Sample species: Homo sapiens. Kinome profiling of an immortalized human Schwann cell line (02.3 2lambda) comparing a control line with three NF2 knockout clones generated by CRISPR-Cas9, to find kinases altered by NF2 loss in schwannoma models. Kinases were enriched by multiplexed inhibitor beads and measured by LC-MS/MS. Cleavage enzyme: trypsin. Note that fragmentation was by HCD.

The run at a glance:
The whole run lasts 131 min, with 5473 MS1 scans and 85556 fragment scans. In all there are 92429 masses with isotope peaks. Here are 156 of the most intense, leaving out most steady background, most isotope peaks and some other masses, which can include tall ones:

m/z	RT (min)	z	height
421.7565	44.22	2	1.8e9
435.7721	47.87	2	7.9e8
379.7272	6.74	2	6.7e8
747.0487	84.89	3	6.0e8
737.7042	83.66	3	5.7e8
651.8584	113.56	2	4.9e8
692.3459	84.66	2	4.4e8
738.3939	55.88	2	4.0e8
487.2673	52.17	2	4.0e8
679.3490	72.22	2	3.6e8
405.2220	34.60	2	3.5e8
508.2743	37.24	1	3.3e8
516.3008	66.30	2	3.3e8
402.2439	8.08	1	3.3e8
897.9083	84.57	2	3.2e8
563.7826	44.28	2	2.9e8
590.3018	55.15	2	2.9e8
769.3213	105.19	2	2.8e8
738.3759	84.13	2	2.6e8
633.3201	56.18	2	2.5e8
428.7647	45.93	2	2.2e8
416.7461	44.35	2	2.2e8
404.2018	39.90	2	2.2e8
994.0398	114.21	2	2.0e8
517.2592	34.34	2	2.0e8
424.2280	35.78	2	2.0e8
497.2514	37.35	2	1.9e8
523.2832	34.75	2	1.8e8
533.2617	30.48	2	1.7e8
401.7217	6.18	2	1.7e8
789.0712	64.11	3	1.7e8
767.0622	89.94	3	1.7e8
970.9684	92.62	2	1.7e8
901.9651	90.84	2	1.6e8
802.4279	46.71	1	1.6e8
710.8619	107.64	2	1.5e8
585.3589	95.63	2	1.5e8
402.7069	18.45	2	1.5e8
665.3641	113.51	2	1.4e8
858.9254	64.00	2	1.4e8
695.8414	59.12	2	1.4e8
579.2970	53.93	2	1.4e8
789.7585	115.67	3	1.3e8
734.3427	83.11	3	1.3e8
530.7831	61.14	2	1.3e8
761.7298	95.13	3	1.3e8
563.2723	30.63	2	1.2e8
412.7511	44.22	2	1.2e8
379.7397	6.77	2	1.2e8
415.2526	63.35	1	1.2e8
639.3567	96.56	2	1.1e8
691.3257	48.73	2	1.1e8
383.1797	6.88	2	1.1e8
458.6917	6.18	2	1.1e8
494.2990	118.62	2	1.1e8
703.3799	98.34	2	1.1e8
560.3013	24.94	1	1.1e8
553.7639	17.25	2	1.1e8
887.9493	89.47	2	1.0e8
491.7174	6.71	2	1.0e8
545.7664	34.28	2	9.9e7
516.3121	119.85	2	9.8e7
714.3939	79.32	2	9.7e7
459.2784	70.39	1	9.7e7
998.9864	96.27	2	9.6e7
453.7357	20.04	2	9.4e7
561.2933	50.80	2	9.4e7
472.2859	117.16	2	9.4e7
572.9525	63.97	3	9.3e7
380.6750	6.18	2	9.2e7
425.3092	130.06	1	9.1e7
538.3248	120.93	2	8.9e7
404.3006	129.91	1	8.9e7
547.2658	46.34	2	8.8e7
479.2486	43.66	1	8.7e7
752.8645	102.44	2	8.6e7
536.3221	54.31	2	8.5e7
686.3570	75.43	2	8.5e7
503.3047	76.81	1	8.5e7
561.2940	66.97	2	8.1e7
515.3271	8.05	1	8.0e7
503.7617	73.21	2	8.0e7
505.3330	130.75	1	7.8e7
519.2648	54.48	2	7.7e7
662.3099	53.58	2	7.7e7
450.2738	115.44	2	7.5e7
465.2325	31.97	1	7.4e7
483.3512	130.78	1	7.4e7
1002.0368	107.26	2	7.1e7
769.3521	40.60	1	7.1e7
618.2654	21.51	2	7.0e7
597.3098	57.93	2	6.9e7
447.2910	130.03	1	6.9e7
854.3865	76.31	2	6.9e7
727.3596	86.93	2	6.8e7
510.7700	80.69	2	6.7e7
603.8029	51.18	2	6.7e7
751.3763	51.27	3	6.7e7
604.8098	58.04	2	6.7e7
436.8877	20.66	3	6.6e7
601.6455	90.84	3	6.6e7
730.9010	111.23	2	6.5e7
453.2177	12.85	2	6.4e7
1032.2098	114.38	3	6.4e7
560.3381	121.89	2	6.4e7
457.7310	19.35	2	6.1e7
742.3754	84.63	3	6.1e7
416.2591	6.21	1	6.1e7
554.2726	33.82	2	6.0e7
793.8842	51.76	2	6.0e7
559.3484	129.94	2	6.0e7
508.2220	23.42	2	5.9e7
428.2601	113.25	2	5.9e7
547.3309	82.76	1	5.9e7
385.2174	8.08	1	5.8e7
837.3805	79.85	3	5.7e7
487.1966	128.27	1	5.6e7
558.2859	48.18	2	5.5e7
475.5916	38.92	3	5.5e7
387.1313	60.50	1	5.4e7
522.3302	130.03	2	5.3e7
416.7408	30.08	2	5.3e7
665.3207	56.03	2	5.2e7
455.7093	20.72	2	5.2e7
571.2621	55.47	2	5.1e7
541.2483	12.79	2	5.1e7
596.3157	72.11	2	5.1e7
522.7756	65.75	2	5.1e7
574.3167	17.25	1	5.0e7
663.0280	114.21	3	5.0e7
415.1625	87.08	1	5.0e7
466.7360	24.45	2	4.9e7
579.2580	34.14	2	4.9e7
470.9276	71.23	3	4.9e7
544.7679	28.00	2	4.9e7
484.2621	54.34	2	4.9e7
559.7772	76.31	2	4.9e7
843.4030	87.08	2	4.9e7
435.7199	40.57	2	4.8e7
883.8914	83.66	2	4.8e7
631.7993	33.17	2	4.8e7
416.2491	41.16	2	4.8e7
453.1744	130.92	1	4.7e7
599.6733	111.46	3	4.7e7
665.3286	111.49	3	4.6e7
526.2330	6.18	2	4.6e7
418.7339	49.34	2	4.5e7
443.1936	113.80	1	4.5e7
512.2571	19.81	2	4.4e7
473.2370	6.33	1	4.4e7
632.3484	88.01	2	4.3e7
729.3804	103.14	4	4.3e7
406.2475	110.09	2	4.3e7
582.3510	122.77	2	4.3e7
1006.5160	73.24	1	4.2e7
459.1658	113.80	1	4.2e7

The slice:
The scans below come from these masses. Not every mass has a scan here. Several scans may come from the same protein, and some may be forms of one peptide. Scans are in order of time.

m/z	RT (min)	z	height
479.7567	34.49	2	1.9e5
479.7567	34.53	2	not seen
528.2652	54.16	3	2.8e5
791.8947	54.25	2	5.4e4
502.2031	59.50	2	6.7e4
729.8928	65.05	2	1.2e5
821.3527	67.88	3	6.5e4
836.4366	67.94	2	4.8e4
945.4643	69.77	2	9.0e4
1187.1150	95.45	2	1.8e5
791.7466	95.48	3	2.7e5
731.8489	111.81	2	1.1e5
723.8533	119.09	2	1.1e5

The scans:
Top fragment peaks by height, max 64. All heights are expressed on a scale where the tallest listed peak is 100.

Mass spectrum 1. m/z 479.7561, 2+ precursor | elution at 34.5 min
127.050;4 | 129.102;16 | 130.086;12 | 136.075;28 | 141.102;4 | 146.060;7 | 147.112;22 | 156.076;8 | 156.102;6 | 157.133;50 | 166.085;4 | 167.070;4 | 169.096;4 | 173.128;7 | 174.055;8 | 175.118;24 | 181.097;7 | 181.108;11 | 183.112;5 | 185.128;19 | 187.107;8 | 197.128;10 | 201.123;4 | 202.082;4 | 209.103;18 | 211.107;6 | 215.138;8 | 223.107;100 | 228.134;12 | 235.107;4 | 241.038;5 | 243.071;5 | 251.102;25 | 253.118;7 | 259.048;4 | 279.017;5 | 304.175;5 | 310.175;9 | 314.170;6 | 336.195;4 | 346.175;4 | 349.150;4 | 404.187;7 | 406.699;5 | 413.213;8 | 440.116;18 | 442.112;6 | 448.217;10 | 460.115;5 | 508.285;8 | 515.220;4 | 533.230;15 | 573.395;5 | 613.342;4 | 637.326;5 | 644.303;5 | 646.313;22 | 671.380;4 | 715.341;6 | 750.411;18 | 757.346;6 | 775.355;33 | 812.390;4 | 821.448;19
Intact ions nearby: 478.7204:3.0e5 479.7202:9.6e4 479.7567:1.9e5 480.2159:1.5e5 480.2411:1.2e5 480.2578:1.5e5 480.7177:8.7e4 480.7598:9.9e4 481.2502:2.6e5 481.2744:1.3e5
Assignment: HALEIGYR
ID confidence: almost certain
Close rivals: none found
Source protein: cGMP-inhibited 3',5'-cyclic phosphodiesterase 3A (PDE3A, Q14432)
Peak assignments:
immonium Y	136.08
y1	175.12
y7	821.45
y6	750.41
b2	209.10
a2	181.11
y4	508.29
y5	637.33
b3-H2O	304.18

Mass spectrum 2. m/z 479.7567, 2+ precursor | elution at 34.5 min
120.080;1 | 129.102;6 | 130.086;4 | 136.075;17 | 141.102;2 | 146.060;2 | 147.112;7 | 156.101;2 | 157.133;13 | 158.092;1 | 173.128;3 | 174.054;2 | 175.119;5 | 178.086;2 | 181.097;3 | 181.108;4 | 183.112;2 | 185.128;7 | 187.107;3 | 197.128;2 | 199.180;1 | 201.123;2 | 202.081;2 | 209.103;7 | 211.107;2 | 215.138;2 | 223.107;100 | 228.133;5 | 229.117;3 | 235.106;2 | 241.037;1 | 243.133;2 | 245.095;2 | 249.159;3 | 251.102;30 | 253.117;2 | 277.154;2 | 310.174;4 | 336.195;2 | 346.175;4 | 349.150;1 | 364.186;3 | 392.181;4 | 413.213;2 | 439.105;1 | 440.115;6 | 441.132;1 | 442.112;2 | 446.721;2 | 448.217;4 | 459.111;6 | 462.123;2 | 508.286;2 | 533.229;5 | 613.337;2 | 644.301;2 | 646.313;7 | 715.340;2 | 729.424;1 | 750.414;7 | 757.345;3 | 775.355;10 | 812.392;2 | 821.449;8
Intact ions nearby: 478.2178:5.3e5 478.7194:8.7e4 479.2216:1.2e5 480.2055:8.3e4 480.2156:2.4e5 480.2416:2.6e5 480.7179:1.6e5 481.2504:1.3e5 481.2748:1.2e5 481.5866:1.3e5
The same precursor as scan 1 and at about the same time. Recurring here: scan 1's b2, y1, y4, y6 and y7.
Assignment: HALEIGYR
ID confidence: more likely than not
Close rivals: none found
Source protein: cGMP-inhibited 3',5'-cyclic phosphodiesterase 3A (PDE3A, Q14432), if the peptide is right
Peak assignments:
immonium Y	136.08
y7	821.45
b2	209.10
y6	750.41
y1	175.12
a2	181.11
y4	508.29
y1-NH3	158.09

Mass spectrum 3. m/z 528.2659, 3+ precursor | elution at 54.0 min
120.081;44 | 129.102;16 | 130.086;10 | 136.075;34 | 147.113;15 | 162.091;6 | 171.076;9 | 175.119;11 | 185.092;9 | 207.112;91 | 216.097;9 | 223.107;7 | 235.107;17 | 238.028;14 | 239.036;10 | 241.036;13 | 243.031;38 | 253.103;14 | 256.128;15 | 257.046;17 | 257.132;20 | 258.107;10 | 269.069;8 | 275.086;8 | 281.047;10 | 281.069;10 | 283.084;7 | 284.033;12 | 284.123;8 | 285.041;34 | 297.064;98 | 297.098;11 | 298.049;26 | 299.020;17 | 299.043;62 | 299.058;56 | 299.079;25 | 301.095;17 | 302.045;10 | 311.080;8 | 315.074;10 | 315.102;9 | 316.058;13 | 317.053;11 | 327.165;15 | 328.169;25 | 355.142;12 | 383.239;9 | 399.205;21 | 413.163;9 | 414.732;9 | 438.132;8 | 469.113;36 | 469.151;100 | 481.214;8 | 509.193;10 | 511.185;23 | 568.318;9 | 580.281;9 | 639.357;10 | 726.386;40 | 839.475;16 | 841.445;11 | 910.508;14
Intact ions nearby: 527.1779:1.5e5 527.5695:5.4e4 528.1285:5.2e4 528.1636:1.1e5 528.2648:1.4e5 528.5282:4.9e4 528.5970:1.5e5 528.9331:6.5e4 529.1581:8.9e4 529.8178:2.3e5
Assignment: SFTSSYAISAANHVK
ID confidence: almost certain
Close rivals: none found
Source protein: cGMP-inhibited 3',5'-cyclic phosphodiesterase 3A (PDE3A, Q14432)
Peak assignments:
a2	207.11
immonium F	120.08
y7	726.39
immonium Y	136.08
b2	235.11
y8	839.48
y1-H2O	129.10
y1	147.11
y9	910.51
y1-NH3	130.09
y6	639.36
y5	568.32
y3	383.24

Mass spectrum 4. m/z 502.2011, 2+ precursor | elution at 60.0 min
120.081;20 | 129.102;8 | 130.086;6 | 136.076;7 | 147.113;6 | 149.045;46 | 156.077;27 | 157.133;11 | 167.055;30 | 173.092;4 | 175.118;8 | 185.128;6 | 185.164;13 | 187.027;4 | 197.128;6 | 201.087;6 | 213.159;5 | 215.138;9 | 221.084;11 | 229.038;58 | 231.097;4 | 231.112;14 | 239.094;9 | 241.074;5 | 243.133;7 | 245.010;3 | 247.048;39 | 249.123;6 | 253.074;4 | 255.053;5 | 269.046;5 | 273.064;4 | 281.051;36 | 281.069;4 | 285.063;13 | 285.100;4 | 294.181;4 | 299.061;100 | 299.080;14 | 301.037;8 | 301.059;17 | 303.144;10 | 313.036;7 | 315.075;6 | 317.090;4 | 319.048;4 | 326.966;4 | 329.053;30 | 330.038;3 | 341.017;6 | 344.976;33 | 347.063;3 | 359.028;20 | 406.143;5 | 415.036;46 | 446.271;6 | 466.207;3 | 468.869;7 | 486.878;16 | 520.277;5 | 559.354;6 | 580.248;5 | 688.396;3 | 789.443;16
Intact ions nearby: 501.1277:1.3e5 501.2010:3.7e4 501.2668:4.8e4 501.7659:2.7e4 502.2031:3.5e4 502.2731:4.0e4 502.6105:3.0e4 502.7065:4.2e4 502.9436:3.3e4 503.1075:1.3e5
Assignment: EFM[Oxidation]NYFH
ID confidence: more likely than not
Close rivals: none found
Source protein: cGMP-inhibited 3',5'-cyclic phosphodiesterase 3A (PDE3A, Q14432), if the peptide is right
Peak assignments:
y1	156.08
immonium F	120.08
y2	303.14
immonium Y	136.08
a2	249.12
b3-H2O	406.14
y4	580.25
y3	466.21

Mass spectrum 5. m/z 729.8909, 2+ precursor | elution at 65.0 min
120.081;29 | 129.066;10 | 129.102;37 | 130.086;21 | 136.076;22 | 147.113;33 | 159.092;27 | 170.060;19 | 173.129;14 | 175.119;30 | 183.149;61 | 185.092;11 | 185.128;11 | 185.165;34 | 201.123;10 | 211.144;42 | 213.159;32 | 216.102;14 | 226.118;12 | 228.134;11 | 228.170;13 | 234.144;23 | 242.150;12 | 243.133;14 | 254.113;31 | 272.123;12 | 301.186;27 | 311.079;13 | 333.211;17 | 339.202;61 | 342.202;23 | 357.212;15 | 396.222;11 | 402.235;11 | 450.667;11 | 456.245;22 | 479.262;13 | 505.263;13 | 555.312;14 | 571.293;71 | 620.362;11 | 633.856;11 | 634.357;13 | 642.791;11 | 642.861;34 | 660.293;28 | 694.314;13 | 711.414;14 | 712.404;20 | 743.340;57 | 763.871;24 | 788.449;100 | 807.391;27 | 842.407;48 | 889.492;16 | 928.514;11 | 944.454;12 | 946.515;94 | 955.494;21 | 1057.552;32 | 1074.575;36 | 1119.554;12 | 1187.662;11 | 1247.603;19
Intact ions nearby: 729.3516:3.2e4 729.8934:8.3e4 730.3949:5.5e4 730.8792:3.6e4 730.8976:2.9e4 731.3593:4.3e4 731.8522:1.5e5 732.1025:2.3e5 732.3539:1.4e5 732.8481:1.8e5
Assignment: SSPLQGTPASSLVSK
ID confidence: almost certain
Close rivals: none found
Source protein: cGMP-inhibited 3',5'-cyclic phosphodiesterase 3A (PDE3A, Q14432)
Peak assignments:
y8	788.45
y10	946.52
int. PLQ	339.20
y1-H2O	129.10
y11	1074.58
y13++	642.86
y1	147.11
y11-NH3	1057.55
b3-H2O	254.11
y2	234.14
int. PASSL	456.25
y1-NH3	130.09
y3	333.21
y9	889.49
int. PASSLV	555.31
y13-H2O++ isotope	634.36
b3	272.12
y13-H2O++	633.86
y6	620.36
y10-H2O	928.51
int. PLQG	396.22
y12	1187.66

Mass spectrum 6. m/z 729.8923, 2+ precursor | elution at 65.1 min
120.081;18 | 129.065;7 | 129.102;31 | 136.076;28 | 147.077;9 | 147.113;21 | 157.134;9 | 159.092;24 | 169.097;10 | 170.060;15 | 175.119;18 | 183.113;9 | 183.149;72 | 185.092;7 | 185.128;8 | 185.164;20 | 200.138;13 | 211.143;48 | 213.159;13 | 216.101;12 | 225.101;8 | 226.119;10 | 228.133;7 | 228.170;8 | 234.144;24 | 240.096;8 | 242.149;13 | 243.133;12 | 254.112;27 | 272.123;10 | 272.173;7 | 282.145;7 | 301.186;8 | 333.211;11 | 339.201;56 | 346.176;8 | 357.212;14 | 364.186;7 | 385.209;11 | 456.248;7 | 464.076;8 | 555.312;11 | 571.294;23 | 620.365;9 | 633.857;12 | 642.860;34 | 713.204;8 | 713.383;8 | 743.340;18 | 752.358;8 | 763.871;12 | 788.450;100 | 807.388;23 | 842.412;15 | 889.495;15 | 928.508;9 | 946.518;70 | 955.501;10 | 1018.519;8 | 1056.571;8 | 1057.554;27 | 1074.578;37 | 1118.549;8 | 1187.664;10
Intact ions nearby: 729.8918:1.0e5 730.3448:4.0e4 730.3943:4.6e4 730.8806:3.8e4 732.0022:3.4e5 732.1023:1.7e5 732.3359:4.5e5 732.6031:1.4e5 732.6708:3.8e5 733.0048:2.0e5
Same precursor as scan 5 and at about the same time. The peaks in common include scan 5's y3, y6, y8, y9, y10, y11, y12 and y13++.
Assignment: SSPLQGTPASSLVSK
ID confidence: almost certain
Close rivals: none found
Source protein: cGMP-inhibited 3',5'-cyclic phosphodiesterase 3A (PDE3A, Q14432)
Peak assignments:
y8	788.45
y10	946.52
int. PLQ	339.20
y11	1074.58
y13++	642.86
y1-H2O	129.10
y11-NH3	1057.55
b3-H2O	254.11
y2	234.14
y1	147.11
y9	889.50
a4	357.21
y13-H2O++	633.86
int. PASSLV	555.31
b4	385.21
y3	333.21
b3	272.12
y12	1187.66
y10-H2O	928.51
a2	147.08
y6	620.37
y11-H2O	1056.57
int. PASSL	456.25

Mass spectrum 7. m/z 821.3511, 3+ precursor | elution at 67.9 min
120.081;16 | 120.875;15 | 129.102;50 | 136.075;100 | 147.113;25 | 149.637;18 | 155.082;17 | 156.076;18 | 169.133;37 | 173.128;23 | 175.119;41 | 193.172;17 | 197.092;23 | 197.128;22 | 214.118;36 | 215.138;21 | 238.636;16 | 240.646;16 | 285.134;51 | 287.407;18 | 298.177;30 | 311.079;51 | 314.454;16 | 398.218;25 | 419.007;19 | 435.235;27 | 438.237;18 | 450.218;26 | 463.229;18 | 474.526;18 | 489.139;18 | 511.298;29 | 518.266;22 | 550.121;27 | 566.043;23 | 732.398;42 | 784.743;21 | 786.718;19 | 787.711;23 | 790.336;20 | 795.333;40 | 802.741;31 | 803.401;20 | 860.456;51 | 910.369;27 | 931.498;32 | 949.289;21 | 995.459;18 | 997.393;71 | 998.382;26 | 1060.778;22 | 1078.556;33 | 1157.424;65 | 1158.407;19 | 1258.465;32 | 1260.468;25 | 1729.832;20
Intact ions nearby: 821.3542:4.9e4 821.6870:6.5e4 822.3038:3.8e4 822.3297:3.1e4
Assignment: VNPVTSLSENYTC[Carbamidomethyl]SDSEESSEK
ID confidence: highly likely
Close rivals: none found
Source protein: cGMP-inhibited 3',5'-cyclic phosphodiesterase 3A (PDE3A, Q14432)
Peak assignments:
immonium Y	136.08
y9	997.39
y10	1157.42
y1-H2O	129.10
y7	795.33
b2	214.12
y11	1258.47
int. PVT	298.18
y8	910.37
y4	450.22
y1	147.11
b2-NH3	197.09

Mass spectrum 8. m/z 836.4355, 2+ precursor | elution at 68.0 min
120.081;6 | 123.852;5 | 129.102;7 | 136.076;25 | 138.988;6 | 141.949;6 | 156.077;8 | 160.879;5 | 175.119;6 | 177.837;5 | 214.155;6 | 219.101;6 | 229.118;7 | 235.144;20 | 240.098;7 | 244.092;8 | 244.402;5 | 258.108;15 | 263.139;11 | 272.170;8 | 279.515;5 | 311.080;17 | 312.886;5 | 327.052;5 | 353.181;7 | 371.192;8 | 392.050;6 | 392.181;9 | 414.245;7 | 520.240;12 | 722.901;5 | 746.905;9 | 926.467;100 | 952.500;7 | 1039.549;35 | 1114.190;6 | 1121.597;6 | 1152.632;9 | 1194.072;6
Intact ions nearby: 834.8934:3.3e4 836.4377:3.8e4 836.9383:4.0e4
Assignment: YVEQILPQSAEAAPR
ID confidence: almost certain
Close rivals: none found
Source protein: cGMP-inhibited 3',5'-cyclic phosphodiesterase 3A (PDE3A, Q14432)
Peak assignments:
y9	926.47
y10	1039.55
immonium Y	136.08
a2	235.14
int. EQ	258.11
b4	520.24
b2	263.14
b3	392.18
y11	1152.63
int. EQI	371.19
y2	272.17
int. EQ-H2O	240.10
y4	414.25
int. EQI-H2O	353.18
int. VE	229.12
y1	175.12

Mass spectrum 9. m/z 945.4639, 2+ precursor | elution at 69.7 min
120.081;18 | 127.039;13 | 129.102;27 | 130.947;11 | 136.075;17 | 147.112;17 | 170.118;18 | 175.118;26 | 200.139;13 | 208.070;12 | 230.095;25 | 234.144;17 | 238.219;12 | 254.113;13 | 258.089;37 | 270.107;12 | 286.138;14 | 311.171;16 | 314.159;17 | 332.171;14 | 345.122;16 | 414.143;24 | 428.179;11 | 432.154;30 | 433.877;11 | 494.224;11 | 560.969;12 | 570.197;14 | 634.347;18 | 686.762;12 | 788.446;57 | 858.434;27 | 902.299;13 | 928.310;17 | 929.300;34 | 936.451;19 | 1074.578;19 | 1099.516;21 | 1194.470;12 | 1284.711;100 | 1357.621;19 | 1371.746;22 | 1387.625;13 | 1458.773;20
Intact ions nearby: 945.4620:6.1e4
Compared with scan 6, the neutral mass is about 431.14 Da heavier. Recurring here: scan 6's y1, y2, y8 and y11. Moved by the same mass, divided by the ion's charge: scan 6's y13++ to 858.43 (y17++ here).
Assignment: SSPC[Carbamidomethyl]SSPLQGTPASSLVSK
ID confidence: almost certain
Close rivals: none found
Source protein: cGMP-inhibited 3',5'-cyclic phosphodiesterase 3A (PDE3A, Q14432)
Peak assignments:
y13	1284.71
y8	788.45
int. PC[Carbamidomethyl]	258.09
b4	432.15
y1-H2O	129.10
y17++	858.43
int. PC[Carbamidomethyl]-CO	230.10
b4-H2O	414.14
y14	1371.75
y15	1458.77
precursor-H2O++	936.45
y11	1074.58
y13-NH3++	634.35
y2	234.14
y1	147.11
int. SPC[Carbamidomethyl]	345.12
b3-H2O	254.11

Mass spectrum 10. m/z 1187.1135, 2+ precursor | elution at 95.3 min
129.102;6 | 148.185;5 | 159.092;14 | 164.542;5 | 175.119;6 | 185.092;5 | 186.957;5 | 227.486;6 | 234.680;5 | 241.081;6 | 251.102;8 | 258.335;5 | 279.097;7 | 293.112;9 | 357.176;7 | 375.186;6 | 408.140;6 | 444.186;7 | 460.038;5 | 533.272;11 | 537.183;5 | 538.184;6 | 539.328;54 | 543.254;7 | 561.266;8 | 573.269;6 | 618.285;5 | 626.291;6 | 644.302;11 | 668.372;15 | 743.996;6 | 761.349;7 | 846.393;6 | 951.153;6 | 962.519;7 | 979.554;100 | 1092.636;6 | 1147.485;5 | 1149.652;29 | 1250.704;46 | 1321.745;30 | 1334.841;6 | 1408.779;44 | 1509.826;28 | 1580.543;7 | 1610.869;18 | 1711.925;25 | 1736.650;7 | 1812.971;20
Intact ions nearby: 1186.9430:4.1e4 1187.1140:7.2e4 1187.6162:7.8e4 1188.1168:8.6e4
Assignment: VSSTWTTTTSATGLPTLEPAPVR
ID confidence: almost certain
Close rivals: none found
Source protein: cGMP-inhibited 3',5'-cyclic phosphodiesterase 3A (PDE3A, Q14432)
Peak assignments:
y9	979.55
y5	539.33
y12	1250.70
y14	1408.78
y13	1321.75
y11	1149.65
y15	1509.83
y17	1711.93
y18	1812.97
y16	1610.87
y6	668.37
immonium W	159.09
a5	533.27
b6-H2O	644.30
b5	561.27
b4-H2O	357.18
b5-H2O	543.25
y9-NH3	962.52
b8-H2O	846.39
y10	1092.64
b4	375.19
y1	175.12

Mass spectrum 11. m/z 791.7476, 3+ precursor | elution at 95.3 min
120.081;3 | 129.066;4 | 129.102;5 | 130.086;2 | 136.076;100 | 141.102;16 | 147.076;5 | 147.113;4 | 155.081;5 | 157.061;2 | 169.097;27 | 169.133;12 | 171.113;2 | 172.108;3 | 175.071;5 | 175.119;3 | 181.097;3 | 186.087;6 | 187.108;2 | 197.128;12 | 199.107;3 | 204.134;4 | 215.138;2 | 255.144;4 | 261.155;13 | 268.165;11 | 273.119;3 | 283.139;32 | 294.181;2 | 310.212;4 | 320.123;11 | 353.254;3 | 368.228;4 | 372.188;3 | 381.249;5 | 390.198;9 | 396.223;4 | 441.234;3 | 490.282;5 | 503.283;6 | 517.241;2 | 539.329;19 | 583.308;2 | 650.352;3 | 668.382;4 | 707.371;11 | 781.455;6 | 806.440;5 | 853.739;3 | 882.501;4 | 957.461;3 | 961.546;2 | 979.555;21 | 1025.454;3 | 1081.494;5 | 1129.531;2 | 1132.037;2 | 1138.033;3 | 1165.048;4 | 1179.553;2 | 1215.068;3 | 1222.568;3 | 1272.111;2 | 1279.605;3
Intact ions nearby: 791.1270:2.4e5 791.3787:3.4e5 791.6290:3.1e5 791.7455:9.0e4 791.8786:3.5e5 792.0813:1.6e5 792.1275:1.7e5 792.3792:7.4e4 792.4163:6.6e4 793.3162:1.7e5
Same neutral mass as scan 10, in a different charge state and at about the same time. The peaks in common include scan 10's y1, y5 and y9.
Assignment: VSSTWTTTTSATGLPTLEPAPVR
ID confidence: highly likely
Close rivals: none found
Source protein: cGMP-inhibited 3',5'-cyclic phosphodiesterase 3A (PDE3A, Q14432)
Peak assignments:
b2-H2O	169.10
y9	979.56
y5	539.33
int. GLP	268.17
y7	781.46
y9++	490.28
y8	882.50
int. PTLE	441.23
y1	175.12
b2	187.11
y9-H2O	961.55

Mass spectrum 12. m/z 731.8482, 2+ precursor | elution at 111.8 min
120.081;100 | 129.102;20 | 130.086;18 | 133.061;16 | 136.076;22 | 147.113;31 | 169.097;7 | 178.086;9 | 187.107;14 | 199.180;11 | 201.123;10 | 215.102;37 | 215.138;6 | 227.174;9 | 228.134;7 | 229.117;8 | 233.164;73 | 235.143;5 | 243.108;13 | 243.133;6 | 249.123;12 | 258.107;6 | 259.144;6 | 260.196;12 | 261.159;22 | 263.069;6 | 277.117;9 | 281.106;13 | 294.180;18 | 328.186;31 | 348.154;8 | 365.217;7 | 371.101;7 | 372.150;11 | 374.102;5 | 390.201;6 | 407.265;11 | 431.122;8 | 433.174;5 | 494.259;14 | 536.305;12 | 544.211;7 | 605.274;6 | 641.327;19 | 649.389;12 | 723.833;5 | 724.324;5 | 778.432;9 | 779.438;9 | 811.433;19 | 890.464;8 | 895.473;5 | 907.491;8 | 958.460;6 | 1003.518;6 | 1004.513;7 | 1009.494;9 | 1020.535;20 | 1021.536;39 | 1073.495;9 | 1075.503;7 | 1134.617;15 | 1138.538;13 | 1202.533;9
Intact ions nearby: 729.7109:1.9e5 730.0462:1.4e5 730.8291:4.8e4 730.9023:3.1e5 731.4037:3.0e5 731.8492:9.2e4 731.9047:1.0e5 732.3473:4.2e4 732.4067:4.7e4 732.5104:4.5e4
Assignment: LFEDM[Oxidation]GLFEAFK
ID confidence: almost certain
Close rivals: none found
Source protein: cGMP-inhibited 3',5'-cyclic phosphodiesterase 3A (PDE3A, Q14432)
Peak assignments:
immonium F	120.08
a2	233.16
y1	147.11
b2	261.16
y1-H2O	129.10
y7	811.43
y5	641.33
y2	294.18
y1-NH3	130.09
y4	494.26
y10-CH4SO	1138.54
y9-CH4SO	1009.49
y10	1202.53
y9	1073.50
int. FEA	348.15
y3	365.22
y8	958.46
b3	390.20
int. DM[Oxidation]GL	433.17
Likely co-fragmented peptide: VDLLNQEIEFLK, charge 2, m/z 730.90; its peaks: b2 215.10, y2 260.20, b3 328.19, y3 407.27, y4 536.31, y5 649.39, y6 778.43, y8 1020.54

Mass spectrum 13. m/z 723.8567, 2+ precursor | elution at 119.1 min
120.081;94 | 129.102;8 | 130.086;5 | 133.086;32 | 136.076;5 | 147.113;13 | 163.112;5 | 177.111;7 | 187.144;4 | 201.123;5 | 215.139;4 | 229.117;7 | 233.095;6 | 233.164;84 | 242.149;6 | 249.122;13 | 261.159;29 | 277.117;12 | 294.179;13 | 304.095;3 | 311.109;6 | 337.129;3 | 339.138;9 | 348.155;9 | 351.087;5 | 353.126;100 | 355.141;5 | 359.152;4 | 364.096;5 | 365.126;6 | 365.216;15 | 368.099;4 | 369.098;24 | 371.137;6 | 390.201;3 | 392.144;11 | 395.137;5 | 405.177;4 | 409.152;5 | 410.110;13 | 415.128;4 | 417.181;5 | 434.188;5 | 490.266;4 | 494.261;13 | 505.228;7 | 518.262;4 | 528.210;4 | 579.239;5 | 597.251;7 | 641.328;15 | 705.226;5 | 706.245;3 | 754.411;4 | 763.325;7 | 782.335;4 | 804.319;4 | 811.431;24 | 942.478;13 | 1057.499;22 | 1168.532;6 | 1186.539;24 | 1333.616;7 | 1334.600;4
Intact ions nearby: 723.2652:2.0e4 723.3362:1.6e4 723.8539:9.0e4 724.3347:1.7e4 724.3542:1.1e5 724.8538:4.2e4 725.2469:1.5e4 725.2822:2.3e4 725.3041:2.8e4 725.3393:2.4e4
Against scan 12, this peptide measures about 15.98 Da lighter. Shared peaks include that scan's b2, b3, y1, y2, y3, y4, y5 and y7. Moved by the same mass: scan 12's y8 to 942.48, y9 to 1057.50, y10 to 1186.54.
Assignment: LFEDMGLFEAFK
ID confidence: highly likely
Close rivals: none found
Source protein: cGMP-inhibited 3',5'-cyclic phosphodiesterase 3A (PDE3A, Q14432)
Peak assignments:
immonium F	120.08
a2	233.16
b2	261.16
y7	811.43
y10	1186.54
y9	1057.50
y5	641.33
y3	365.22
y2	294.18
y8	942.48
y4	494.26
y1	147.11
int. FE-CO	249.12
int. FE	277.12
int. FED	392.14
int. FEA	348.16
y1-H2O	129.10
y11	1333.62
b4	505.23
y10-H2O	1168.53
y1-NH3	130.09
int. DMGL	417.18
y6	754.41
int. DMG	304.10
b3	390.20

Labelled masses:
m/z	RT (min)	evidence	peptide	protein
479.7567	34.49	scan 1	HALEIGYR	PDE3A
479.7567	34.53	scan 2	HALEIGYR (uncertain)	PDE3A, if the peptide is right
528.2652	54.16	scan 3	SFTSSYAISAANHVK	PDE3A
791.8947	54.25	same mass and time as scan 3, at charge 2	SFTSSYAISAANHVK	PDE3A
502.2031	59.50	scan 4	EFM[Oxidation]NYFH (uncertain)	PDE3A, if the peptide is right
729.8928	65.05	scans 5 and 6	SSPLQGTPASSLVSK	PDE3A
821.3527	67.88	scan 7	VNPVTSLSENYTC[Carbamidomethyl]SDSEESSEK	PDE3A
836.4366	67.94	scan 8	YVEQILPQSAEAAPR	PDE3A
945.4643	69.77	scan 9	SSPC[Carbamidomethyl]SSPLQGTPASSLVSK	PDE3A
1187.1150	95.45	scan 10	VSSTWTTTTSATGLPTLEPAPVR	PDE3A
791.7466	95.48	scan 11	VSSTWTTTTSATGLPTLEPAPVR	PDE3A
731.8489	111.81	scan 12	LFEDM[Oxidation]GLFEAFK	PDE3A
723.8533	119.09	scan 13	LFEDMGLFEAFK	PDE3A

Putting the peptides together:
- Scans 1, 3, 5, 6, 7, 8, 9, 10, 11, 12 and 13: 8 peptides of cGMP-inhibited 3',5'-cyclic phosphodiesterase 3A (PDE3A, Q14432). These scans cover residues 254-268, 395-416, 437-459, 492-506, 523-541, 718-729 and 740-747 of its 1141 residues. Scans 2 and 4 may belong here too.